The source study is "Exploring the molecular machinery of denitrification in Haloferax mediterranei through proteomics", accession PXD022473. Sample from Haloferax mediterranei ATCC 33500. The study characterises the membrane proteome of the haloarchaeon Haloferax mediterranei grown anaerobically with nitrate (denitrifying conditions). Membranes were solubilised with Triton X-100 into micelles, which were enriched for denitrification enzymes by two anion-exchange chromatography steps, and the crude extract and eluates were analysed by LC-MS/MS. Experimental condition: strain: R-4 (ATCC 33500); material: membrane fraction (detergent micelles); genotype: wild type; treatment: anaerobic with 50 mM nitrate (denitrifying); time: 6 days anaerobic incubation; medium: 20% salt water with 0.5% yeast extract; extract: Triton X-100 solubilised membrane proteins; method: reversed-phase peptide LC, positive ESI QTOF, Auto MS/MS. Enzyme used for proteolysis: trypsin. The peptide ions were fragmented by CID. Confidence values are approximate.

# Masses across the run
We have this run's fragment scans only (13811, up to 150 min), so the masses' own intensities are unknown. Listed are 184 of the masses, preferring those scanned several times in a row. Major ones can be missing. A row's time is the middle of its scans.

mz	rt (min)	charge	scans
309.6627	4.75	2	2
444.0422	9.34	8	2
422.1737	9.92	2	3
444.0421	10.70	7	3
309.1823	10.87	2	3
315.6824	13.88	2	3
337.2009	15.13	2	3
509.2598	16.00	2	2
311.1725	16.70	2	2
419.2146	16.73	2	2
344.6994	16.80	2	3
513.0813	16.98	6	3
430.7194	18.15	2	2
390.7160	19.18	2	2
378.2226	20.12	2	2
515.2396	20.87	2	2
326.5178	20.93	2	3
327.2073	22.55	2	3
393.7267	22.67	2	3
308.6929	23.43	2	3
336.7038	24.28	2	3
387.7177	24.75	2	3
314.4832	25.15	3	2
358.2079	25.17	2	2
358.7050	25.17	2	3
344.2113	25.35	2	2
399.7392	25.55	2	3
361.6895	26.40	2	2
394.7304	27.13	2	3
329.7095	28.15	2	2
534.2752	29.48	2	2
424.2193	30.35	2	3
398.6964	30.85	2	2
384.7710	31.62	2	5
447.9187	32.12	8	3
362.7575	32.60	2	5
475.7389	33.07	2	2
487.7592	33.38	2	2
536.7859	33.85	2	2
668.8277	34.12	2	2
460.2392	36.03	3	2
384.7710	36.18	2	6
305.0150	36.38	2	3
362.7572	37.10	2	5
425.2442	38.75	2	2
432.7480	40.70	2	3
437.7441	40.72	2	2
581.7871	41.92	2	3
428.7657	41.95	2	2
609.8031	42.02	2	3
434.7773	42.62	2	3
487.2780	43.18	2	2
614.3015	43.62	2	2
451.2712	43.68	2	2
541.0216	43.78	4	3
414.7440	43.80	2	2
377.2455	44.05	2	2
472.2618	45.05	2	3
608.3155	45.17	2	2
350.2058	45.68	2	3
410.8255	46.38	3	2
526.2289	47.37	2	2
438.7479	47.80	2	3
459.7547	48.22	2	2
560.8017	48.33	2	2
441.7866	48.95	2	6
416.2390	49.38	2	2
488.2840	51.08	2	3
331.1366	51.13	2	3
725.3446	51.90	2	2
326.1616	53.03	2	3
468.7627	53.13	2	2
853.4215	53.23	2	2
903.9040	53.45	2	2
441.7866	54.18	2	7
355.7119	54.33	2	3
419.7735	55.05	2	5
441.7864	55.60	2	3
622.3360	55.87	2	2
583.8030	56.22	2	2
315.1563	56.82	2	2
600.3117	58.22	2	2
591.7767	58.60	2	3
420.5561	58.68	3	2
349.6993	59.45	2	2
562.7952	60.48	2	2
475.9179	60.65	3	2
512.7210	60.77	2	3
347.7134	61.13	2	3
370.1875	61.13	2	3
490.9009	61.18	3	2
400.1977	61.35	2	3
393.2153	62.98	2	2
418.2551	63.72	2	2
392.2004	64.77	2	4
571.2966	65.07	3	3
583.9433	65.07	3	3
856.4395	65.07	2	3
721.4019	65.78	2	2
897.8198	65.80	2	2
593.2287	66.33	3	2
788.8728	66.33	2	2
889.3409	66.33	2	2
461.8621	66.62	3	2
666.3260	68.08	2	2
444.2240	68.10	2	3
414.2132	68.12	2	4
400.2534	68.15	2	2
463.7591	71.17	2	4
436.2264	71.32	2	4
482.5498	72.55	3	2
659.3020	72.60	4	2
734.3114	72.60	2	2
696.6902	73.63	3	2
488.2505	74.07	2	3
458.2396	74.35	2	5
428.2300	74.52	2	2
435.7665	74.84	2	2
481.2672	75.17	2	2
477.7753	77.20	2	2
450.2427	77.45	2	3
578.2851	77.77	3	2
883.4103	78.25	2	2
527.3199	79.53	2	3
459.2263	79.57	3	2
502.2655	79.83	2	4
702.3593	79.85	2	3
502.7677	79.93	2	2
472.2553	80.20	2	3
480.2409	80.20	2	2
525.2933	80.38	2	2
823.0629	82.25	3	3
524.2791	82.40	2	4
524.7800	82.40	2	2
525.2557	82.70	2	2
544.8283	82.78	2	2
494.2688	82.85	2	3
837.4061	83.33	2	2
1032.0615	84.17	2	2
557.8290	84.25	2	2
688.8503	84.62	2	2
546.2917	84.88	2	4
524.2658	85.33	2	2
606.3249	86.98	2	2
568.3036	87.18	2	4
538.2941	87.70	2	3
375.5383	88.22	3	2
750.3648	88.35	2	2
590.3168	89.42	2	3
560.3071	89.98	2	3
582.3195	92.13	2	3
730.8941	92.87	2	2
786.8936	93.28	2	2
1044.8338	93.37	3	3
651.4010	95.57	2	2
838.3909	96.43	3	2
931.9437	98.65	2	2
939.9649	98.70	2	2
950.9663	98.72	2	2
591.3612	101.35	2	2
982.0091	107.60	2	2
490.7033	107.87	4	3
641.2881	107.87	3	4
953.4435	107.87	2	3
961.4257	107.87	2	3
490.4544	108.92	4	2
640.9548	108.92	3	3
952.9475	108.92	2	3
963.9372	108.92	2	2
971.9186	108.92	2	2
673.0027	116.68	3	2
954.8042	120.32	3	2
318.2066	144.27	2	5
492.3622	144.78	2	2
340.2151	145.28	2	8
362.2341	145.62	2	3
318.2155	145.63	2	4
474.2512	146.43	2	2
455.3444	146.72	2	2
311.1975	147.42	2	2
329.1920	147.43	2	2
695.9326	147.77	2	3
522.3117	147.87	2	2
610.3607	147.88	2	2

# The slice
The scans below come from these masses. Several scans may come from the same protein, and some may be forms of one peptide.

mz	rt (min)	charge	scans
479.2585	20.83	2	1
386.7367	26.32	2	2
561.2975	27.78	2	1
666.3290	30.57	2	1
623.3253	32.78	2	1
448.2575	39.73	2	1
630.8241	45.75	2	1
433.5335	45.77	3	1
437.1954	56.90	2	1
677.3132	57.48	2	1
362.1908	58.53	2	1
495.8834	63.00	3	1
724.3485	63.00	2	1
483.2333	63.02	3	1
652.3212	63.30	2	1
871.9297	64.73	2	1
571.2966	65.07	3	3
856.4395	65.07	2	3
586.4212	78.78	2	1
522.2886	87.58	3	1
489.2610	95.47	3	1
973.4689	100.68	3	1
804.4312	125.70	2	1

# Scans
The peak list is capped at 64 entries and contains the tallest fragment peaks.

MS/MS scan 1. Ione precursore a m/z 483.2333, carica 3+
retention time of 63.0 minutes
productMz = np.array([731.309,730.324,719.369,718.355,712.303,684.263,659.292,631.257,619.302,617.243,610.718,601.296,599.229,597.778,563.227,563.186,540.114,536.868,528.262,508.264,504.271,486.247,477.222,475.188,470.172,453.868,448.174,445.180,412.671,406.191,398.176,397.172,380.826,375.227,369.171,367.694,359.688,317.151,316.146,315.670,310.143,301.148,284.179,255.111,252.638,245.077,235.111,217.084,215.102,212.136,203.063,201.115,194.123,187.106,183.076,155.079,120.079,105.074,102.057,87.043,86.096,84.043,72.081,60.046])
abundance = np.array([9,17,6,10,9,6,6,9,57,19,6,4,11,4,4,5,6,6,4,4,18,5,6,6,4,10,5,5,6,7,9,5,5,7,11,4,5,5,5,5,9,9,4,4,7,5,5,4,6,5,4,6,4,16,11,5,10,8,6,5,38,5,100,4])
Ion assignments: 72.081 immonium V, 619.302 y5, 86.096 immonium L/I, 617.243 b6, 504.271 y4, 730.324 b7, 187.106 int(VS), 183.076 b2-18, 599.229 b6-18, 718.355 y6, 301.148 y5-18(2+), 712.303 b7-18, 375.227 y3, 252.638 y4(2+), 215.102 int(DV), 477.222 precursor-18(3+), 102.057 a1, 359.688 y6(2+), 84.043 immonium E-18, 245.077 int(DE), 316.146 int(SDL), 397.172 b4-18, 508.264 y9-18(2+), 601.296 y5-18, 203.063 int(SD)
Potential peptides:
* EADVSDLVDETVR	90%
Protein: 3-oxoacyl-ACP reductase (fabG3, I3R4S0)

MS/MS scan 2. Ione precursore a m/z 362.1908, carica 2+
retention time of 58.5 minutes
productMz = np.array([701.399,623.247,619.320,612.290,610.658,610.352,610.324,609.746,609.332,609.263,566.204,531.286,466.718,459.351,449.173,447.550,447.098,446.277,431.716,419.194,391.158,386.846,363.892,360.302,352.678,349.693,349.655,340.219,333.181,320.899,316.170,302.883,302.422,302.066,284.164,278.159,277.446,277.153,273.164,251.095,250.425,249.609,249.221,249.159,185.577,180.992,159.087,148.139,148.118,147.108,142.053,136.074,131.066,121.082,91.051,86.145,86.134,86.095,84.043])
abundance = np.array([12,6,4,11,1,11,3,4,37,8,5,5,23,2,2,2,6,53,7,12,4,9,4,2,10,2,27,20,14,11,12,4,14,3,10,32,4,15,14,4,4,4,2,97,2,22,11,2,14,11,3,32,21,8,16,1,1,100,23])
Ion assignments: none
Potential peptides: none found

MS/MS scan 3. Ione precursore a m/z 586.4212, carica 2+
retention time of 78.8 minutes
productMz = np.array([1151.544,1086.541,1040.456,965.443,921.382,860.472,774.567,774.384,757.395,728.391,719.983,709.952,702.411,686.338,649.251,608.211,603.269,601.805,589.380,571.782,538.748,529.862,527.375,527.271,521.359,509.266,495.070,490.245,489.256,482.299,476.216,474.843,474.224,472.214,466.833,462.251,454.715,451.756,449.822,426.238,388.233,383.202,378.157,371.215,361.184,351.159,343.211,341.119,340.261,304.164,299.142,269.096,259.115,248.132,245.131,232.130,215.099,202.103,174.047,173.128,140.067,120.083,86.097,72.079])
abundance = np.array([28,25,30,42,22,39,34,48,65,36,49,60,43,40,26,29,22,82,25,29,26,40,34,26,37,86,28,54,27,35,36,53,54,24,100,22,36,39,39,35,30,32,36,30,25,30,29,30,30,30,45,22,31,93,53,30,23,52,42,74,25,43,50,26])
Ion assignments: none
Potential peptides: no reliable match

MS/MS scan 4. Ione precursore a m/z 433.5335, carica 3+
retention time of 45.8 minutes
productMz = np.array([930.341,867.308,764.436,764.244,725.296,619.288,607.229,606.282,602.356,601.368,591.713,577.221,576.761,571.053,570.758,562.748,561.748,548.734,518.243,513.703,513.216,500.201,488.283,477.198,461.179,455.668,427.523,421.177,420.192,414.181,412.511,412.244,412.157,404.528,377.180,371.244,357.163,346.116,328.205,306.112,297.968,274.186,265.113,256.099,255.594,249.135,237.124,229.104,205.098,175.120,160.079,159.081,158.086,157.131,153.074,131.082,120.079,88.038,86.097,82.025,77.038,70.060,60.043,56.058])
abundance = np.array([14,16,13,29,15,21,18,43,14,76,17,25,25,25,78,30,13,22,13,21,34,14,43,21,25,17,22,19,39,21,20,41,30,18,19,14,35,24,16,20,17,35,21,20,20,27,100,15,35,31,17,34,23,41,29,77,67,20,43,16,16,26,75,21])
Ion assignments: none
Potential peptides: unidentified

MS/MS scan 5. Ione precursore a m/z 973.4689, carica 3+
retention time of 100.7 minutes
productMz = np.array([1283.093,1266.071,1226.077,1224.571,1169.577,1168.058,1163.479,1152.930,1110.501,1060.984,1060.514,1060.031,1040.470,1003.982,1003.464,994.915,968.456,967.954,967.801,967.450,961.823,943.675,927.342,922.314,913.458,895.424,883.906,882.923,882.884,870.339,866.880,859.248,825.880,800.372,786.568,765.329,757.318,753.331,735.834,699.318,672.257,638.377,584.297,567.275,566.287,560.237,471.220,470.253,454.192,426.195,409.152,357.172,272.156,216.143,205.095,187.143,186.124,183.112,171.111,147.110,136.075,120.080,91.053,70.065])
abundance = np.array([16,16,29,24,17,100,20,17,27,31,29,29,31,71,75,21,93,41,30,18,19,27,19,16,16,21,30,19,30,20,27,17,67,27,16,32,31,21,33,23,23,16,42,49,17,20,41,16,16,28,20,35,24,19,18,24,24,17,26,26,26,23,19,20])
Ion assignments: 1168.058 y21(2+), 968.456 y17(2+)+i, 1003.464 y18(2+), 825.880 y14(2+), 567.275 b6-17, 584.297 b6, 471.220 b5, 967.954 y17(2+), 357.172 b4, 1040.470 y9-18, 967.801 precursor-17(3+), 1060.031 y19(2+), 800.372 b8, 171.111 b2, 136.075 immonium Y, 147.110 y1, 1224.571 y22(2+), 186.124 int(GK), 699.318 b7, 120.080 immonium F, 70.065 immonium P, 882.923 y15(2+), 205.095 int(FG), 967.450 precursor-18(3+), 566.287 b6-18, 454.192 b5-17, 913.458 b9
Potential peptides:
* LGADNIDTIAGINPNYAFGKDEFGMFK	90%
Protein: ABC transporter substrate-binding protein (livK, I3R5L9)

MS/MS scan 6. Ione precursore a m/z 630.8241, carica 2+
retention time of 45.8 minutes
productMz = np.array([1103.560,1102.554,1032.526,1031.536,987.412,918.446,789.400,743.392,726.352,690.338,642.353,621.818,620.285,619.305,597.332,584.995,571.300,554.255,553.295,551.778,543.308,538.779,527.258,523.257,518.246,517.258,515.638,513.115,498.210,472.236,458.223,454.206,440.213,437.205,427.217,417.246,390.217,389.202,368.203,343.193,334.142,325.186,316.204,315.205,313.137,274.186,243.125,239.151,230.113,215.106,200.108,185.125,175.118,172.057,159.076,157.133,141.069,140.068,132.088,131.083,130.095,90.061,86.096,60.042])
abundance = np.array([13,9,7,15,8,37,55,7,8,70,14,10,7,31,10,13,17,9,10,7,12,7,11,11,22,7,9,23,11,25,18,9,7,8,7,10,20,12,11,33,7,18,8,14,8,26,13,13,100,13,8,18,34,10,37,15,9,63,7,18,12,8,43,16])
Ion assignments: 230.113 b3, 690.338 y6, 789.400 y7, 86.096 immonium L/I, 918.446 y8, 159.076 b2, 175.118 y1, 343.193 b4, 619.305 y5, 274.186 y2, 472.236 b5, 518.246 y4, 131.083 a2, 325.186 b4-18, 571.300 b6, 1031.536 y9, 642.353 b7, 543.308 a6, 621.818 precursor-18(2+), 553.295 b6-18, 1102.554 y10, 141.069 b2-18, 551.778 y10(2+), 743.392 b8
Potential peptides:
* SAALEVATEDVR	99%
Protein: 3-oxoacyl-ACP reductase (fabG3, I3R4S0)

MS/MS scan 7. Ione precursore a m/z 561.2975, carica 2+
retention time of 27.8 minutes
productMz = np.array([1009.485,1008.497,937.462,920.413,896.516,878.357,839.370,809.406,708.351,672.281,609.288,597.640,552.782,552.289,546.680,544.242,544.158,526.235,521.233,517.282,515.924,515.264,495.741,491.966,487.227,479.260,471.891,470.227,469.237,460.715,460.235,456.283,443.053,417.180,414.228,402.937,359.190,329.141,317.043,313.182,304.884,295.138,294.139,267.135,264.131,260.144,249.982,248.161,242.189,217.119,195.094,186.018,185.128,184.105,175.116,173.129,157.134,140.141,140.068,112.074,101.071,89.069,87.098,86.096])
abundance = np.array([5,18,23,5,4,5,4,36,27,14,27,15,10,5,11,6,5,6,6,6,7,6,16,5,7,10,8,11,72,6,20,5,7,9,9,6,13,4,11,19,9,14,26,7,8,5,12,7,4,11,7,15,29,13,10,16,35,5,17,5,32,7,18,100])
Ion assignments: 86.096 immonium L/I, 469.237 y8(2+), 809.406 y7, 157.134 a2, 101.071 immonium Q, 185.128 b2, 708.351 y6, 609.288 y5, 937.462 y8, 460.235 y4-18, 313.182 b3, 1008.497 y9, 495.741 y9-18(2+), 359.190 y3-18, 552.782 precursor-17(2+), 414.228 b4, 248.161 y2, 460.715 y8-17(2+), 552.289 precursor-18(2+)
Potential peptides:
* IAQTVMTETK	99%
Protein: 1,4-dihydroxy-2-naphthoate octaprenyltransferase (menA, I3R4S4)

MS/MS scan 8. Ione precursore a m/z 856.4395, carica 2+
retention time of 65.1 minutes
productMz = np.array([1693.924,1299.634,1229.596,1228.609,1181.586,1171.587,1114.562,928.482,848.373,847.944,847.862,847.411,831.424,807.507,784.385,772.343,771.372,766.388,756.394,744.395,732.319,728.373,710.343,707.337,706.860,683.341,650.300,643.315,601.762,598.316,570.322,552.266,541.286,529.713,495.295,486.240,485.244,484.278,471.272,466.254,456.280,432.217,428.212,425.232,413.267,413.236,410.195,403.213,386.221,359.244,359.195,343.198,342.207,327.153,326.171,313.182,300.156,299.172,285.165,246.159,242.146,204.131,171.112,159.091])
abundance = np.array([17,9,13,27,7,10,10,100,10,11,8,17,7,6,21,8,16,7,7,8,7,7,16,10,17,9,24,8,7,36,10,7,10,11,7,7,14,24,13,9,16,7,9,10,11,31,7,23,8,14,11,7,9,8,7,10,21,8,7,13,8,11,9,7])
Ion assignments: 928.482 y8, 598.316 b7, 413.236 b4, 1228.609 y11, 484.278 b5, 300.156 b3, 784.385 b8, 706.860 y13(2+), 456.280 a5, 359.244 y3, 246.159 y2, 847.944 precursor-17(2+), 1114.562 y9, 1171.587 y10, 570.322 a7, 1299.634 y12, 171.112 b2, 744.395 y6, 299.172 int(LAGG), 766.388 b8-18, 159.091 immonium W, 831.424 y7
Potential peptides:
* AVELAGGWPSQEQIAR	99%
Protein: ABC transporter substrate-binding protein (livK, I3R5L9)

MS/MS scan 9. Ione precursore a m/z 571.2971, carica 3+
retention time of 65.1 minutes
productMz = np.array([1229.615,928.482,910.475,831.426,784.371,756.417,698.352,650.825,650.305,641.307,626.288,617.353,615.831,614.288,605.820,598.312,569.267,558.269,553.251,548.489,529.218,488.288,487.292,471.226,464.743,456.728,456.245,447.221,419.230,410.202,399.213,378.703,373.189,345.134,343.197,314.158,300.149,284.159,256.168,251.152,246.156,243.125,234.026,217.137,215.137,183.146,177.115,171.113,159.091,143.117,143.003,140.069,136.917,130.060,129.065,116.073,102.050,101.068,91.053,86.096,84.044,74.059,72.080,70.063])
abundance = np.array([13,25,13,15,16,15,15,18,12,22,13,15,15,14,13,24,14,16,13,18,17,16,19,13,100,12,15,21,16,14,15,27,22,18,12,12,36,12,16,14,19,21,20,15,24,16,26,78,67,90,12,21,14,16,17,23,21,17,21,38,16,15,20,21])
The same neutral mass as scan 8, in a different charge state and at about the same time. Recurring here: scan 8's b2, b3, b7, y2, y7 and y8.
Ion assignments: 464.743 y8(2+), 143.117 a2, 171.113 b2, 159.091 immonium W, 86.096 immonium L/I, 300.149 b3, 928.482 y8, 598.312 b7, 641.307 y12-18(2+), 70.063 immonium P, 72.080 immonium V, 246.156 y2, 487.292 y4, 84.044 immonium E-18, 831.426 y7, 698.352 y13-17(2+), 910.475 y8-18
Potential peptides:
* AVELAGGWPSQEQIAR	90%
Protein: ABC transporter substrate-binding protein (livK, I3R5L9)

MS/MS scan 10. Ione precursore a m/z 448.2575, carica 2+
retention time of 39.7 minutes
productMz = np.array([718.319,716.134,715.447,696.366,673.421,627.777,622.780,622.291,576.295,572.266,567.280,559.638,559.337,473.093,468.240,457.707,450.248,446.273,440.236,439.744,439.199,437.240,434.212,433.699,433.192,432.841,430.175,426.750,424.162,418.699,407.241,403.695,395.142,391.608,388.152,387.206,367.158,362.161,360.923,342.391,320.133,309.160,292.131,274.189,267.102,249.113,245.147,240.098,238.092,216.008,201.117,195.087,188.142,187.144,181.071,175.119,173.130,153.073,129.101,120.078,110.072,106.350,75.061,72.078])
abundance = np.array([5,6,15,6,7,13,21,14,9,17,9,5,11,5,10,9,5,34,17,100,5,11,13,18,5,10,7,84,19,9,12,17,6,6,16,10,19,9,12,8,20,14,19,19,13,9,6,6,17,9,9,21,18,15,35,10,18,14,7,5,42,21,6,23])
Ion assignments: none
Potential peptides: no peptide assigned

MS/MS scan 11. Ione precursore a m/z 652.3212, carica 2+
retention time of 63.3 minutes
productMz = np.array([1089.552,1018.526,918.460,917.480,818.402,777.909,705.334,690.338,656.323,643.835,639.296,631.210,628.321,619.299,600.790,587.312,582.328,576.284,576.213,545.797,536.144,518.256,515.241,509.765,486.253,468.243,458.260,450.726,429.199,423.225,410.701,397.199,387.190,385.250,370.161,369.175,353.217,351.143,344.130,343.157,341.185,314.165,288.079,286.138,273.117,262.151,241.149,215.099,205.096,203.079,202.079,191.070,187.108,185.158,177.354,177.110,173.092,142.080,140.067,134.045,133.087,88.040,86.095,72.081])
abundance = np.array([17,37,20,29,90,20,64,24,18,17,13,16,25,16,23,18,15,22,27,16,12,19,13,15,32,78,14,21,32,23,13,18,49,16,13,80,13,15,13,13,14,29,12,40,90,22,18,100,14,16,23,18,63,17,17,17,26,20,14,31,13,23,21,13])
Against scan 6, this peptide measures about 42.99 Da heavier. The peaks in common include scan 6's y4, y5, y6 and y8. Moved by the same mass: that scan's b5 to 515.241.
Ion assignments: 273.117 b3, 690.338 y6, 202.079 b2, 450.726 y8-18(2+), 86.095 immonium L/I, 918.460 y8, 518.256 y4, 587.312 y11(2+), 619.299 y5, 515.241 b5, 72.081 immonium V
Potential peptides:
* [+43.0058]-SAALEVATEDVR	85%
Protein: 3-oxoacyl-ACP reductase (fabG3, I3R4S0)

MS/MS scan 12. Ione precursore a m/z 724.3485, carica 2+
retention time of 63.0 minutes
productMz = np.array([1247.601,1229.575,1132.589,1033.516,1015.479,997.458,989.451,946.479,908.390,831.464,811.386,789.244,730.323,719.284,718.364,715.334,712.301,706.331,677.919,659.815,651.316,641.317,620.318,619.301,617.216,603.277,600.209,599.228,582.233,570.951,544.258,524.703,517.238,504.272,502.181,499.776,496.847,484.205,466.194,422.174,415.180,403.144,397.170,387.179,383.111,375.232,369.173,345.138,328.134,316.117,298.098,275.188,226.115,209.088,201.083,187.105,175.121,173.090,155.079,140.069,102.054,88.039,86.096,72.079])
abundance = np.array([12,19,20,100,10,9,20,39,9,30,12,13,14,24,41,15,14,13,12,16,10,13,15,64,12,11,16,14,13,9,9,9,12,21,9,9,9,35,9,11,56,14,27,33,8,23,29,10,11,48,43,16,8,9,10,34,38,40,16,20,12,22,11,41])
Same neutral mass as scan 1, at another charge and at about the same time. Shared peaks include that scan's b7, y3, y4, y5 and y6.
Ion assignments: 1033.516 y9, 619.301 y5, 415.180 b4, 316.117 b3, 298.098 b3-18, 72.079 immonium V, 718.364 y6, 173.090 a2, 946.479 y8, 175.121 y1, 484.205 b5-18, 187.105 int(VS), 831.464 y7, 397.170 b4-18, 375.232 y3, 88.039 immonium D, 504.272 y4, 1132.589 y10, 1229.575 y11-18, 659.815 y12(2+), 715.334 precursor-18(2+), 712.301 b7-18, 599.228 b6-18, 730.323 b7, 102.054 a1, 1247.601 y11, 811.386 b8-18, 86.096 immonium L/I, 201.083 b2, 651.316 y12-17(2+)
Potential peptides:
* EADVSDLVDETVR	99%
Protein: 3-oxoacyl-ACP reductase (fabG3, I3R4S0)

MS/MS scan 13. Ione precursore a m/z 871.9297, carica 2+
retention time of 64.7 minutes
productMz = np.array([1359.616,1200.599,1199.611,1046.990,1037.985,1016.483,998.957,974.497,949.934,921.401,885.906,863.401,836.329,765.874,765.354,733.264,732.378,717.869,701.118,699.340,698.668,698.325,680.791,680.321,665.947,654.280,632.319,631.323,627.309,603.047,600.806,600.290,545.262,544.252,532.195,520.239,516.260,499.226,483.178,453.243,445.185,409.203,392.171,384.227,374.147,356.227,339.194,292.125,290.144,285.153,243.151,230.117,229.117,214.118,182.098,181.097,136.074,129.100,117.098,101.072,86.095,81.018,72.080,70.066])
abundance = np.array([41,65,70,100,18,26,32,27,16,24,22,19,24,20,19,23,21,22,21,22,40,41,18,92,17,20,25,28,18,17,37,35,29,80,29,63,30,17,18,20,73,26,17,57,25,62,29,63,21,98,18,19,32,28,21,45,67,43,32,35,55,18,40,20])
Ion assignments: 285.153 b3, 680.321 y12(2+), 544.252 b5, 445.185 int(NAVC[+57.0215]), 1199.611 y11, 356.227 a4, 384.227 b4, 86.095 immonium L/I, 698.325 b7, 1359.616 y12, 72.080 immonium V, 516.260 y4-18, 631.323 y5, 214.118 b2, 974.497 y8, 732.378 y6, 290.144 y2, 70.066 immonium P
Potential peptides:
* VNAVC[+57.0215]PGAIETPMIDR	99%
Protein: 3-oxoacyl-ACP reductase (fabG3, I3R4S0)

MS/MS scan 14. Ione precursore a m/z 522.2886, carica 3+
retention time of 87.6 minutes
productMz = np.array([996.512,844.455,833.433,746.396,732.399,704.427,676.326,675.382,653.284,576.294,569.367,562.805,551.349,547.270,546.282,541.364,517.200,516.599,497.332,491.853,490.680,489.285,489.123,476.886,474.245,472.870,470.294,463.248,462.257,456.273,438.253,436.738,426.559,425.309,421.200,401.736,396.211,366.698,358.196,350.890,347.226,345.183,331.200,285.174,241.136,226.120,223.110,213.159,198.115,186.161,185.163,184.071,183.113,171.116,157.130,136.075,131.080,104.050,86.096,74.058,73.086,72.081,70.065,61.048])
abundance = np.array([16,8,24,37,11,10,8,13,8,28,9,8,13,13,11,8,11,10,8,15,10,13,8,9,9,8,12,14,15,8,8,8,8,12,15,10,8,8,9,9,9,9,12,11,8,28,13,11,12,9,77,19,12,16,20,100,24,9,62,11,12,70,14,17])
Ion assignments: 136.075 immonium Y, 185.163 a2, 72.081 immonium V, 86.096 immonium L/I, 746.396 y7, 576.294 y5, 833.433 y8, 996.512 y9, 462.257 y4, 551.349 b6-18, 546.282 y10-18(2+), 213.159 b2, 569.367 b6, 347.226 y3, 456.273 b5
Potential peptides:
* LVGSVLYSAVNDLSK	99%
Protein: ABC transporter substrate-binding protein (livK, I3R5L9)

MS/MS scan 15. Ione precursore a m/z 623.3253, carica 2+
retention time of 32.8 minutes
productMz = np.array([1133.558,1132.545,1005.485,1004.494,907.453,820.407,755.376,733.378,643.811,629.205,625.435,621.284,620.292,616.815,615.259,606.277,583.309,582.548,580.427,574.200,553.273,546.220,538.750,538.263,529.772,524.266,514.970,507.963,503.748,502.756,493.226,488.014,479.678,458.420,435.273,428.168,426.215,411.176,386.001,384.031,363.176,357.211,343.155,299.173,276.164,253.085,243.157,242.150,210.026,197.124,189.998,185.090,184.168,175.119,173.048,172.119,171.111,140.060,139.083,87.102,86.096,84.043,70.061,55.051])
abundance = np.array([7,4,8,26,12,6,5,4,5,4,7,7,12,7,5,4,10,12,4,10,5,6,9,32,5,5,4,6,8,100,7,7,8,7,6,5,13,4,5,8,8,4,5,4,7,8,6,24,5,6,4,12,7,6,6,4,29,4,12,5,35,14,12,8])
Ion assignments: 502.756 y9(2+), 86.096 immonium L/I, 538.263 y10(2+), 171.111 b2, 1004.494 y9, 242.150 b3, 84.043 immonium E-18, 907.453 y8, 620.292 y5, 185.090 int(PS), 276.164 y2, 820.407 y7, 175.119 y1, 343.155 int(APSS), 755.376 b8, 1132.545 y11, 733.378 y6
Potential peptides:
* IGAPSSIEQSTR	99%
Protein: Efflux protein, MATE family (matE, I3R728)

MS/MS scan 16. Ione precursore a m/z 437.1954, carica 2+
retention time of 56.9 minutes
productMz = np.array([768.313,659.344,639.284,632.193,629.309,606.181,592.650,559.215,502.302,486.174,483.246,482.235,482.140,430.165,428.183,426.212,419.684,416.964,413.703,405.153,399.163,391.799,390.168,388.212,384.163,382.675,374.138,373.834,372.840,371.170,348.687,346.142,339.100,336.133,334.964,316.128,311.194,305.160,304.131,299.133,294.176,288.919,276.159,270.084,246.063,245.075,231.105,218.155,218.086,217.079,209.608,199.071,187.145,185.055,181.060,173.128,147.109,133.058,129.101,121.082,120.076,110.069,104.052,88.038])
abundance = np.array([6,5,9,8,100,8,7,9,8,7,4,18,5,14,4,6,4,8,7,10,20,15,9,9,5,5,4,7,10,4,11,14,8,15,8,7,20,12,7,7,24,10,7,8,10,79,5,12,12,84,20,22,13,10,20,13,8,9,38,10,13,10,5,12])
Ion assignments: 629.309 y5, 217.079 a2, 245.075 b2, 129.101 y1-18, 294.176 y2, 482.235 y4, 88.038 a1, 104.052 immonium M, 428.183 precursor-18(2+), 371.170 y6-17(2+), 374.138 b3-18
Potential peptides:
* DEFGMFK	80%
Protein: ABC transporter substrate-binding protein (livK, I3R5L9), if the peptide is right

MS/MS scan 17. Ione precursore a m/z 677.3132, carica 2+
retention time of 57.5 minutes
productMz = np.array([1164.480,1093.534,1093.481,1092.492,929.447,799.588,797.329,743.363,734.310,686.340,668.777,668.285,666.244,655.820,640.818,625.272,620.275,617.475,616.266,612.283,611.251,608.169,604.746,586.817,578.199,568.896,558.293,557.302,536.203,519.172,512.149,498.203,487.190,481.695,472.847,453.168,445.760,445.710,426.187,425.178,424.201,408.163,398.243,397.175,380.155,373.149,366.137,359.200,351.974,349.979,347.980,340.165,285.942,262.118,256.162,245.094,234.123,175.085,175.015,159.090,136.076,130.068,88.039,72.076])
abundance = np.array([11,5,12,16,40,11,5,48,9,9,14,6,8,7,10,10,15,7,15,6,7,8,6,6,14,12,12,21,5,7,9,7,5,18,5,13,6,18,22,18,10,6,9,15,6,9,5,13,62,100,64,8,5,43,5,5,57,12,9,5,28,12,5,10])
Ion assignments: 234.123 a2, 743.363 y7, 262.118 b2, 929.447 y8, 136.076 immonium Y, 557.302 y5, 425.178 b3, 1092.492 b9, 359.200 y3, 373.149 int(WGE), 686.340 y6, 611.251 b4, 668.285 b5, 408.163 b3-17, 797.329 b6, 245.094 b2-17, 159.090 immonium W
Potential peptides:
* NFYWGEPTPSR	99%
Protein: ABC transporter substrate-binding protein (livK, I3R5L9)

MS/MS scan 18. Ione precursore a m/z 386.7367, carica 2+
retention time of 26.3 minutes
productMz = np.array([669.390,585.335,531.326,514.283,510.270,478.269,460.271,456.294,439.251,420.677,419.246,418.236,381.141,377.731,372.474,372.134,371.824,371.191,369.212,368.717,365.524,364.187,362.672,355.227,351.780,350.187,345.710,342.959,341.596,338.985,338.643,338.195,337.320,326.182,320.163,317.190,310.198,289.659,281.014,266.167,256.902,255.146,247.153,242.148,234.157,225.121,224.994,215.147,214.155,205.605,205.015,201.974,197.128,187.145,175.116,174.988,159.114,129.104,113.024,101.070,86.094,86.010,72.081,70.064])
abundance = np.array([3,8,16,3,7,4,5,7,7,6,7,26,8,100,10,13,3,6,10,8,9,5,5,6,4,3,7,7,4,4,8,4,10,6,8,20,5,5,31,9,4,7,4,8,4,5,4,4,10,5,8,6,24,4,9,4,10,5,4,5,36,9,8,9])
Ion assignments: 377.731 precursor-18(2+), 86.094 immonium L/I, 418.236 y4, 317.190 y3, 531.326 y5, 214.155 a2, 266.167 y5(2+), 175.116 y1, 242.148 b2, 439.251 b4-17, 355.227 b3, 101.070 a1, 225.121 b2-17, 514.283 y5-17
Potential peptides:
* QLLTAAR	80%
Protein: ABC transporter substrate-binding protein (livK, I3R5L9), if the peptide is right

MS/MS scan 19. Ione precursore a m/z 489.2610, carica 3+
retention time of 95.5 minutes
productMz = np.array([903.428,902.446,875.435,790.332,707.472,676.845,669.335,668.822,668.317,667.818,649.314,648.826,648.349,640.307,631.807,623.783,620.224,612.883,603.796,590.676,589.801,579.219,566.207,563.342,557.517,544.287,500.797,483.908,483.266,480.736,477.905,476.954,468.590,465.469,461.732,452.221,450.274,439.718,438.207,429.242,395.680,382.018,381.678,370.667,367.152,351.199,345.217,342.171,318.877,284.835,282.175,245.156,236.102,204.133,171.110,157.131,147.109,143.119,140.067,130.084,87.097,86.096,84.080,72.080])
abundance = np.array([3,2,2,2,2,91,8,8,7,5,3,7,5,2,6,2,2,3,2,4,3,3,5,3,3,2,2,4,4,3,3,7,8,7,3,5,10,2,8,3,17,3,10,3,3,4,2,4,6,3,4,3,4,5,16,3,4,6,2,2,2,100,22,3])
Ion assignments: none
Potential peptides: not identified

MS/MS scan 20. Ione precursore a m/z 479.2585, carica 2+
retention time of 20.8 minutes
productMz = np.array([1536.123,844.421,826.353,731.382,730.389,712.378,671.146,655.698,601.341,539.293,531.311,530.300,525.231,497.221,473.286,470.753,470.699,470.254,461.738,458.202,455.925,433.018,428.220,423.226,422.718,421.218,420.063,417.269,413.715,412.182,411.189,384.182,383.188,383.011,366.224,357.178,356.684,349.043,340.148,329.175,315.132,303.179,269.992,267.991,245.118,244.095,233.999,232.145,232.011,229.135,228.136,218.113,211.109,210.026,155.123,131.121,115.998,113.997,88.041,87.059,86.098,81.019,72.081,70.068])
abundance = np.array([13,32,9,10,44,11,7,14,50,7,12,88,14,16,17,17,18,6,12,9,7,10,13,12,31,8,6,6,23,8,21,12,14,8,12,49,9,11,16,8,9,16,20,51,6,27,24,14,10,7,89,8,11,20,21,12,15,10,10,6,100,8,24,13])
Ion assignments: 86.098 immonium L/I, 228.136 b2, 530.300 y6, 601.341 y7, 357.178 b3, 730.389 y8, 844.421 y9, 422.718 y9(2+), 244.095 int(NE), 413.715 y9-18(2+), 411.189 b4-17, 473.286 y5, 470.753 precursor-17(2+), 340.148 b3-17, 303.179 y3, 525.231 b6-17, 428.220 b4, 712.378 y8-18, 211.109 b2-17, 315.132 int(NEA), 470.254 precursor-18(2+)
Potential peptides:
* INEAGGIAGR	99%
Protein: ABC transporter substrate-binding protein (livK, I3R5L9)

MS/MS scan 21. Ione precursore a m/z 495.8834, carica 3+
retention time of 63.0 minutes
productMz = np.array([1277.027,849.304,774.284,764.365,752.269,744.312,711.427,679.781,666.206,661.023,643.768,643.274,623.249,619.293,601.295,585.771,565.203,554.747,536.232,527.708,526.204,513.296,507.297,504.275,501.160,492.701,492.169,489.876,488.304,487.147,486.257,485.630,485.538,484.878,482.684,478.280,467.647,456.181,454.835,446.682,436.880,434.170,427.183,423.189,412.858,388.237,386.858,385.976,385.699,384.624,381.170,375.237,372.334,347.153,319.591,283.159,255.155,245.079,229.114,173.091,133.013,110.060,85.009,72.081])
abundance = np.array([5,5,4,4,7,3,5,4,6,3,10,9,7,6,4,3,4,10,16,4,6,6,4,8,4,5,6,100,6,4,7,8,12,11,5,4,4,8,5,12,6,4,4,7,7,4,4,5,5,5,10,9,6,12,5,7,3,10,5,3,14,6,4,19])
Compared with scan 12, this peptide measures about 37.95 Da heavier. Shared peaks include that scan's y3, y4 and y5.
Ion assignments: 489.876 precursor-18(3+), 72.081 immonium V, 536.232 y9(2+), 375.237 y3, 643.274 y11(2+), 504.275 y4, 486.257 y4-18, 619.293 y5, 601.295 y5-18, 173.091 a2, 585.771 y10(2+)
Potential peptides:
* EADVSDLVDETVR with a calcium ion in place of two protons (+37.947 Da); the site is not settled	50%
Protein: 3-oxoacyl-ACP reductase (fabG3, I3R4S0), if the peptide is right

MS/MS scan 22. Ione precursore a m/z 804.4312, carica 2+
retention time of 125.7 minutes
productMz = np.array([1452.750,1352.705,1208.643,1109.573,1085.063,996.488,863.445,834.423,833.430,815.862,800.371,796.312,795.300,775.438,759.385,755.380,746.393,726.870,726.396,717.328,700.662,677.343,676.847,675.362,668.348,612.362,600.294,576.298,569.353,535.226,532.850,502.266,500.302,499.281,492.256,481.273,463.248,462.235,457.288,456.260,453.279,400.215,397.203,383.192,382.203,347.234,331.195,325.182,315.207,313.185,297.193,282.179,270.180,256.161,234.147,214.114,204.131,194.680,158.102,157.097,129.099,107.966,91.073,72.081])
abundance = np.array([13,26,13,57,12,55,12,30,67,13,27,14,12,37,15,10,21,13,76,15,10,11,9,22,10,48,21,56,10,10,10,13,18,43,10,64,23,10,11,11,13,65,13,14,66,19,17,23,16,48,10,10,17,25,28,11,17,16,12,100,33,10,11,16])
Against scan 14, this peptide measures about 43.00 Da heavier. Recurring here: that scan's y3, y5, y7 and y8. Shifted by that mass: scan 14's b2 to 256.161, b5 to 499.281, b6 to 612.362.
Ion assignments: 157.097 b1, 726.396 y14(2+), 833.430 y8, 382.203 b4-18, 400.215 b4, 481.273 b5-18, 1109.573 y10, 576.298 y5, 996.488 y9, 313.185 b3, 612.362 b6, 499.281 b5, 775.438 b7, 129.099 a1, 234.147 y2, 1352.705 y13, 256.161 b2, 675.362 y6, 746.393 y7, 347.234 y3, 72.081 immonium V, 1208.643 y11, 158.102 b1+i, 677.343 y13(2+)+i, 668.348 y13-17(2+), 676.847 y13(2+)
Potential peptides:
* [+43.0058]-LVGSVLYSAVNDLSK	90%
Protein: ABC transporter substrate-binding protein (livK, I3R5L9)

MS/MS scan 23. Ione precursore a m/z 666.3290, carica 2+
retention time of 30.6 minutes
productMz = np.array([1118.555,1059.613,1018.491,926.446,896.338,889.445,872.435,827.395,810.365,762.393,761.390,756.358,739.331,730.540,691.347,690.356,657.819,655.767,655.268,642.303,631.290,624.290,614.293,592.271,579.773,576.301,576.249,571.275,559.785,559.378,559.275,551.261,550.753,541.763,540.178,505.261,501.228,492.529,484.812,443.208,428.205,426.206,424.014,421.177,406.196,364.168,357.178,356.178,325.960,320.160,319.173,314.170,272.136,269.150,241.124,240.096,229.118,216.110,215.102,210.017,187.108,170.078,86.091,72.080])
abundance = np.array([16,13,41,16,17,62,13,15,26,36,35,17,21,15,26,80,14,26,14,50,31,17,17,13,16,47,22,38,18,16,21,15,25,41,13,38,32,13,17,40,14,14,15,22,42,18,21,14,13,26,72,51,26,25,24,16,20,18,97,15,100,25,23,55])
Ion assignments: 187.108 a2, 215.102 b2, 690.356 y7, 319.173 y3, 889.445 y9, 72.080 immonium V, 314.170 b3, 642.303 b6, 576.301 y6, 1018.491 y10, 443.208 b4, 571.275 b5, 761.390 y8, 501.228 y10-17(2+), 810.365 b8-17, 559.275 y11(2+), 357.178 int(VEQ), 739.331 b7-17, 229.118 int(VE), 756.358 b7, 624.290 b6-18, 926.446 b9, 827.395 b8, 657.819 precursor-17(2+), 872.435 y9-17
Potential peptides:
* DVVEQANAVSGSR	99%
Protein: ABC transporter substrate-binding protein (livK, I3R5L9)

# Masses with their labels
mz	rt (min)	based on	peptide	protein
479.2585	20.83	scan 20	INEAGGIAGR	livK
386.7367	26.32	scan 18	QLLTAAR (uncertain)	livK, if the peptide is right
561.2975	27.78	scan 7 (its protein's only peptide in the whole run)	IAQTVMTETK	menA (rests on one peptide)
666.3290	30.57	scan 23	DVVEQANAVSGSR	livK
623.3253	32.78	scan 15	IGAPSSIEQSTR	matE
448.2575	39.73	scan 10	unlabelled	-
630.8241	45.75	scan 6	SAALEVATEDVR	fabG3
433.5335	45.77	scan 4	unlabelled	-
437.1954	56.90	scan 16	DEFGMFK (uncertain)	livK, if the peptide is right
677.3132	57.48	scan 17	NFYWGEPTPSR	livK
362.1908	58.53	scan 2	unlabelled	-
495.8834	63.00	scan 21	EADVSDLVDETVR plus a calcium ion in place of two protons (+37.947 Da), site not determined (uncertain)	fabG3, if the peptide is right
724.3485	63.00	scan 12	EADVSDLVDETVR	fabG3
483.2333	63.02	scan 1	EADVSDLVDETVR	fabG3
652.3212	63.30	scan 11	[+43.0058]-SAALEVATEDVR	fabG3
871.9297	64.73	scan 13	VNAVC[+57.0215]PGAIETPMIDR	fabG3
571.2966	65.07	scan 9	AVELAGGWPSQEQIAR	livK
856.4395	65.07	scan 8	AVELAGGWPSQEQIAR	livK
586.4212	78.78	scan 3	unlabelled	-
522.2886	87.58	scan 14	LVGSVLYSAVNDLSK	livK
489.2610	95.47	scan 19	unlabelled	-
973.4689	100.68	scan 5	LGADNIDTIAGINPNYAFGKDEFGMFK	livK
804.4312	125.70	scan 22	[+43.0058]-LVGSVLYSAVNDLSK	livK

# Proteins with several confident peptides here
- Scans 1, 6, 11, 12 and 13: 3 peptides of 3-oxoacyl-ACP reductase (fabG3, I3R4S0). These scans cover residues 67-79 and 169-196 of its 252 residues. Scan 21 may belong here too.
- Scans 5, 8, 9, 14, 17, 20, 22 and 23: 6 peptides of ABC transporter substrate-binding protein (livK, I3R5L9). These scans cover residues 70-79, 173-199, 265-303 and 343-358 of its 426 residues. Scans 16 and 18 may belong here too.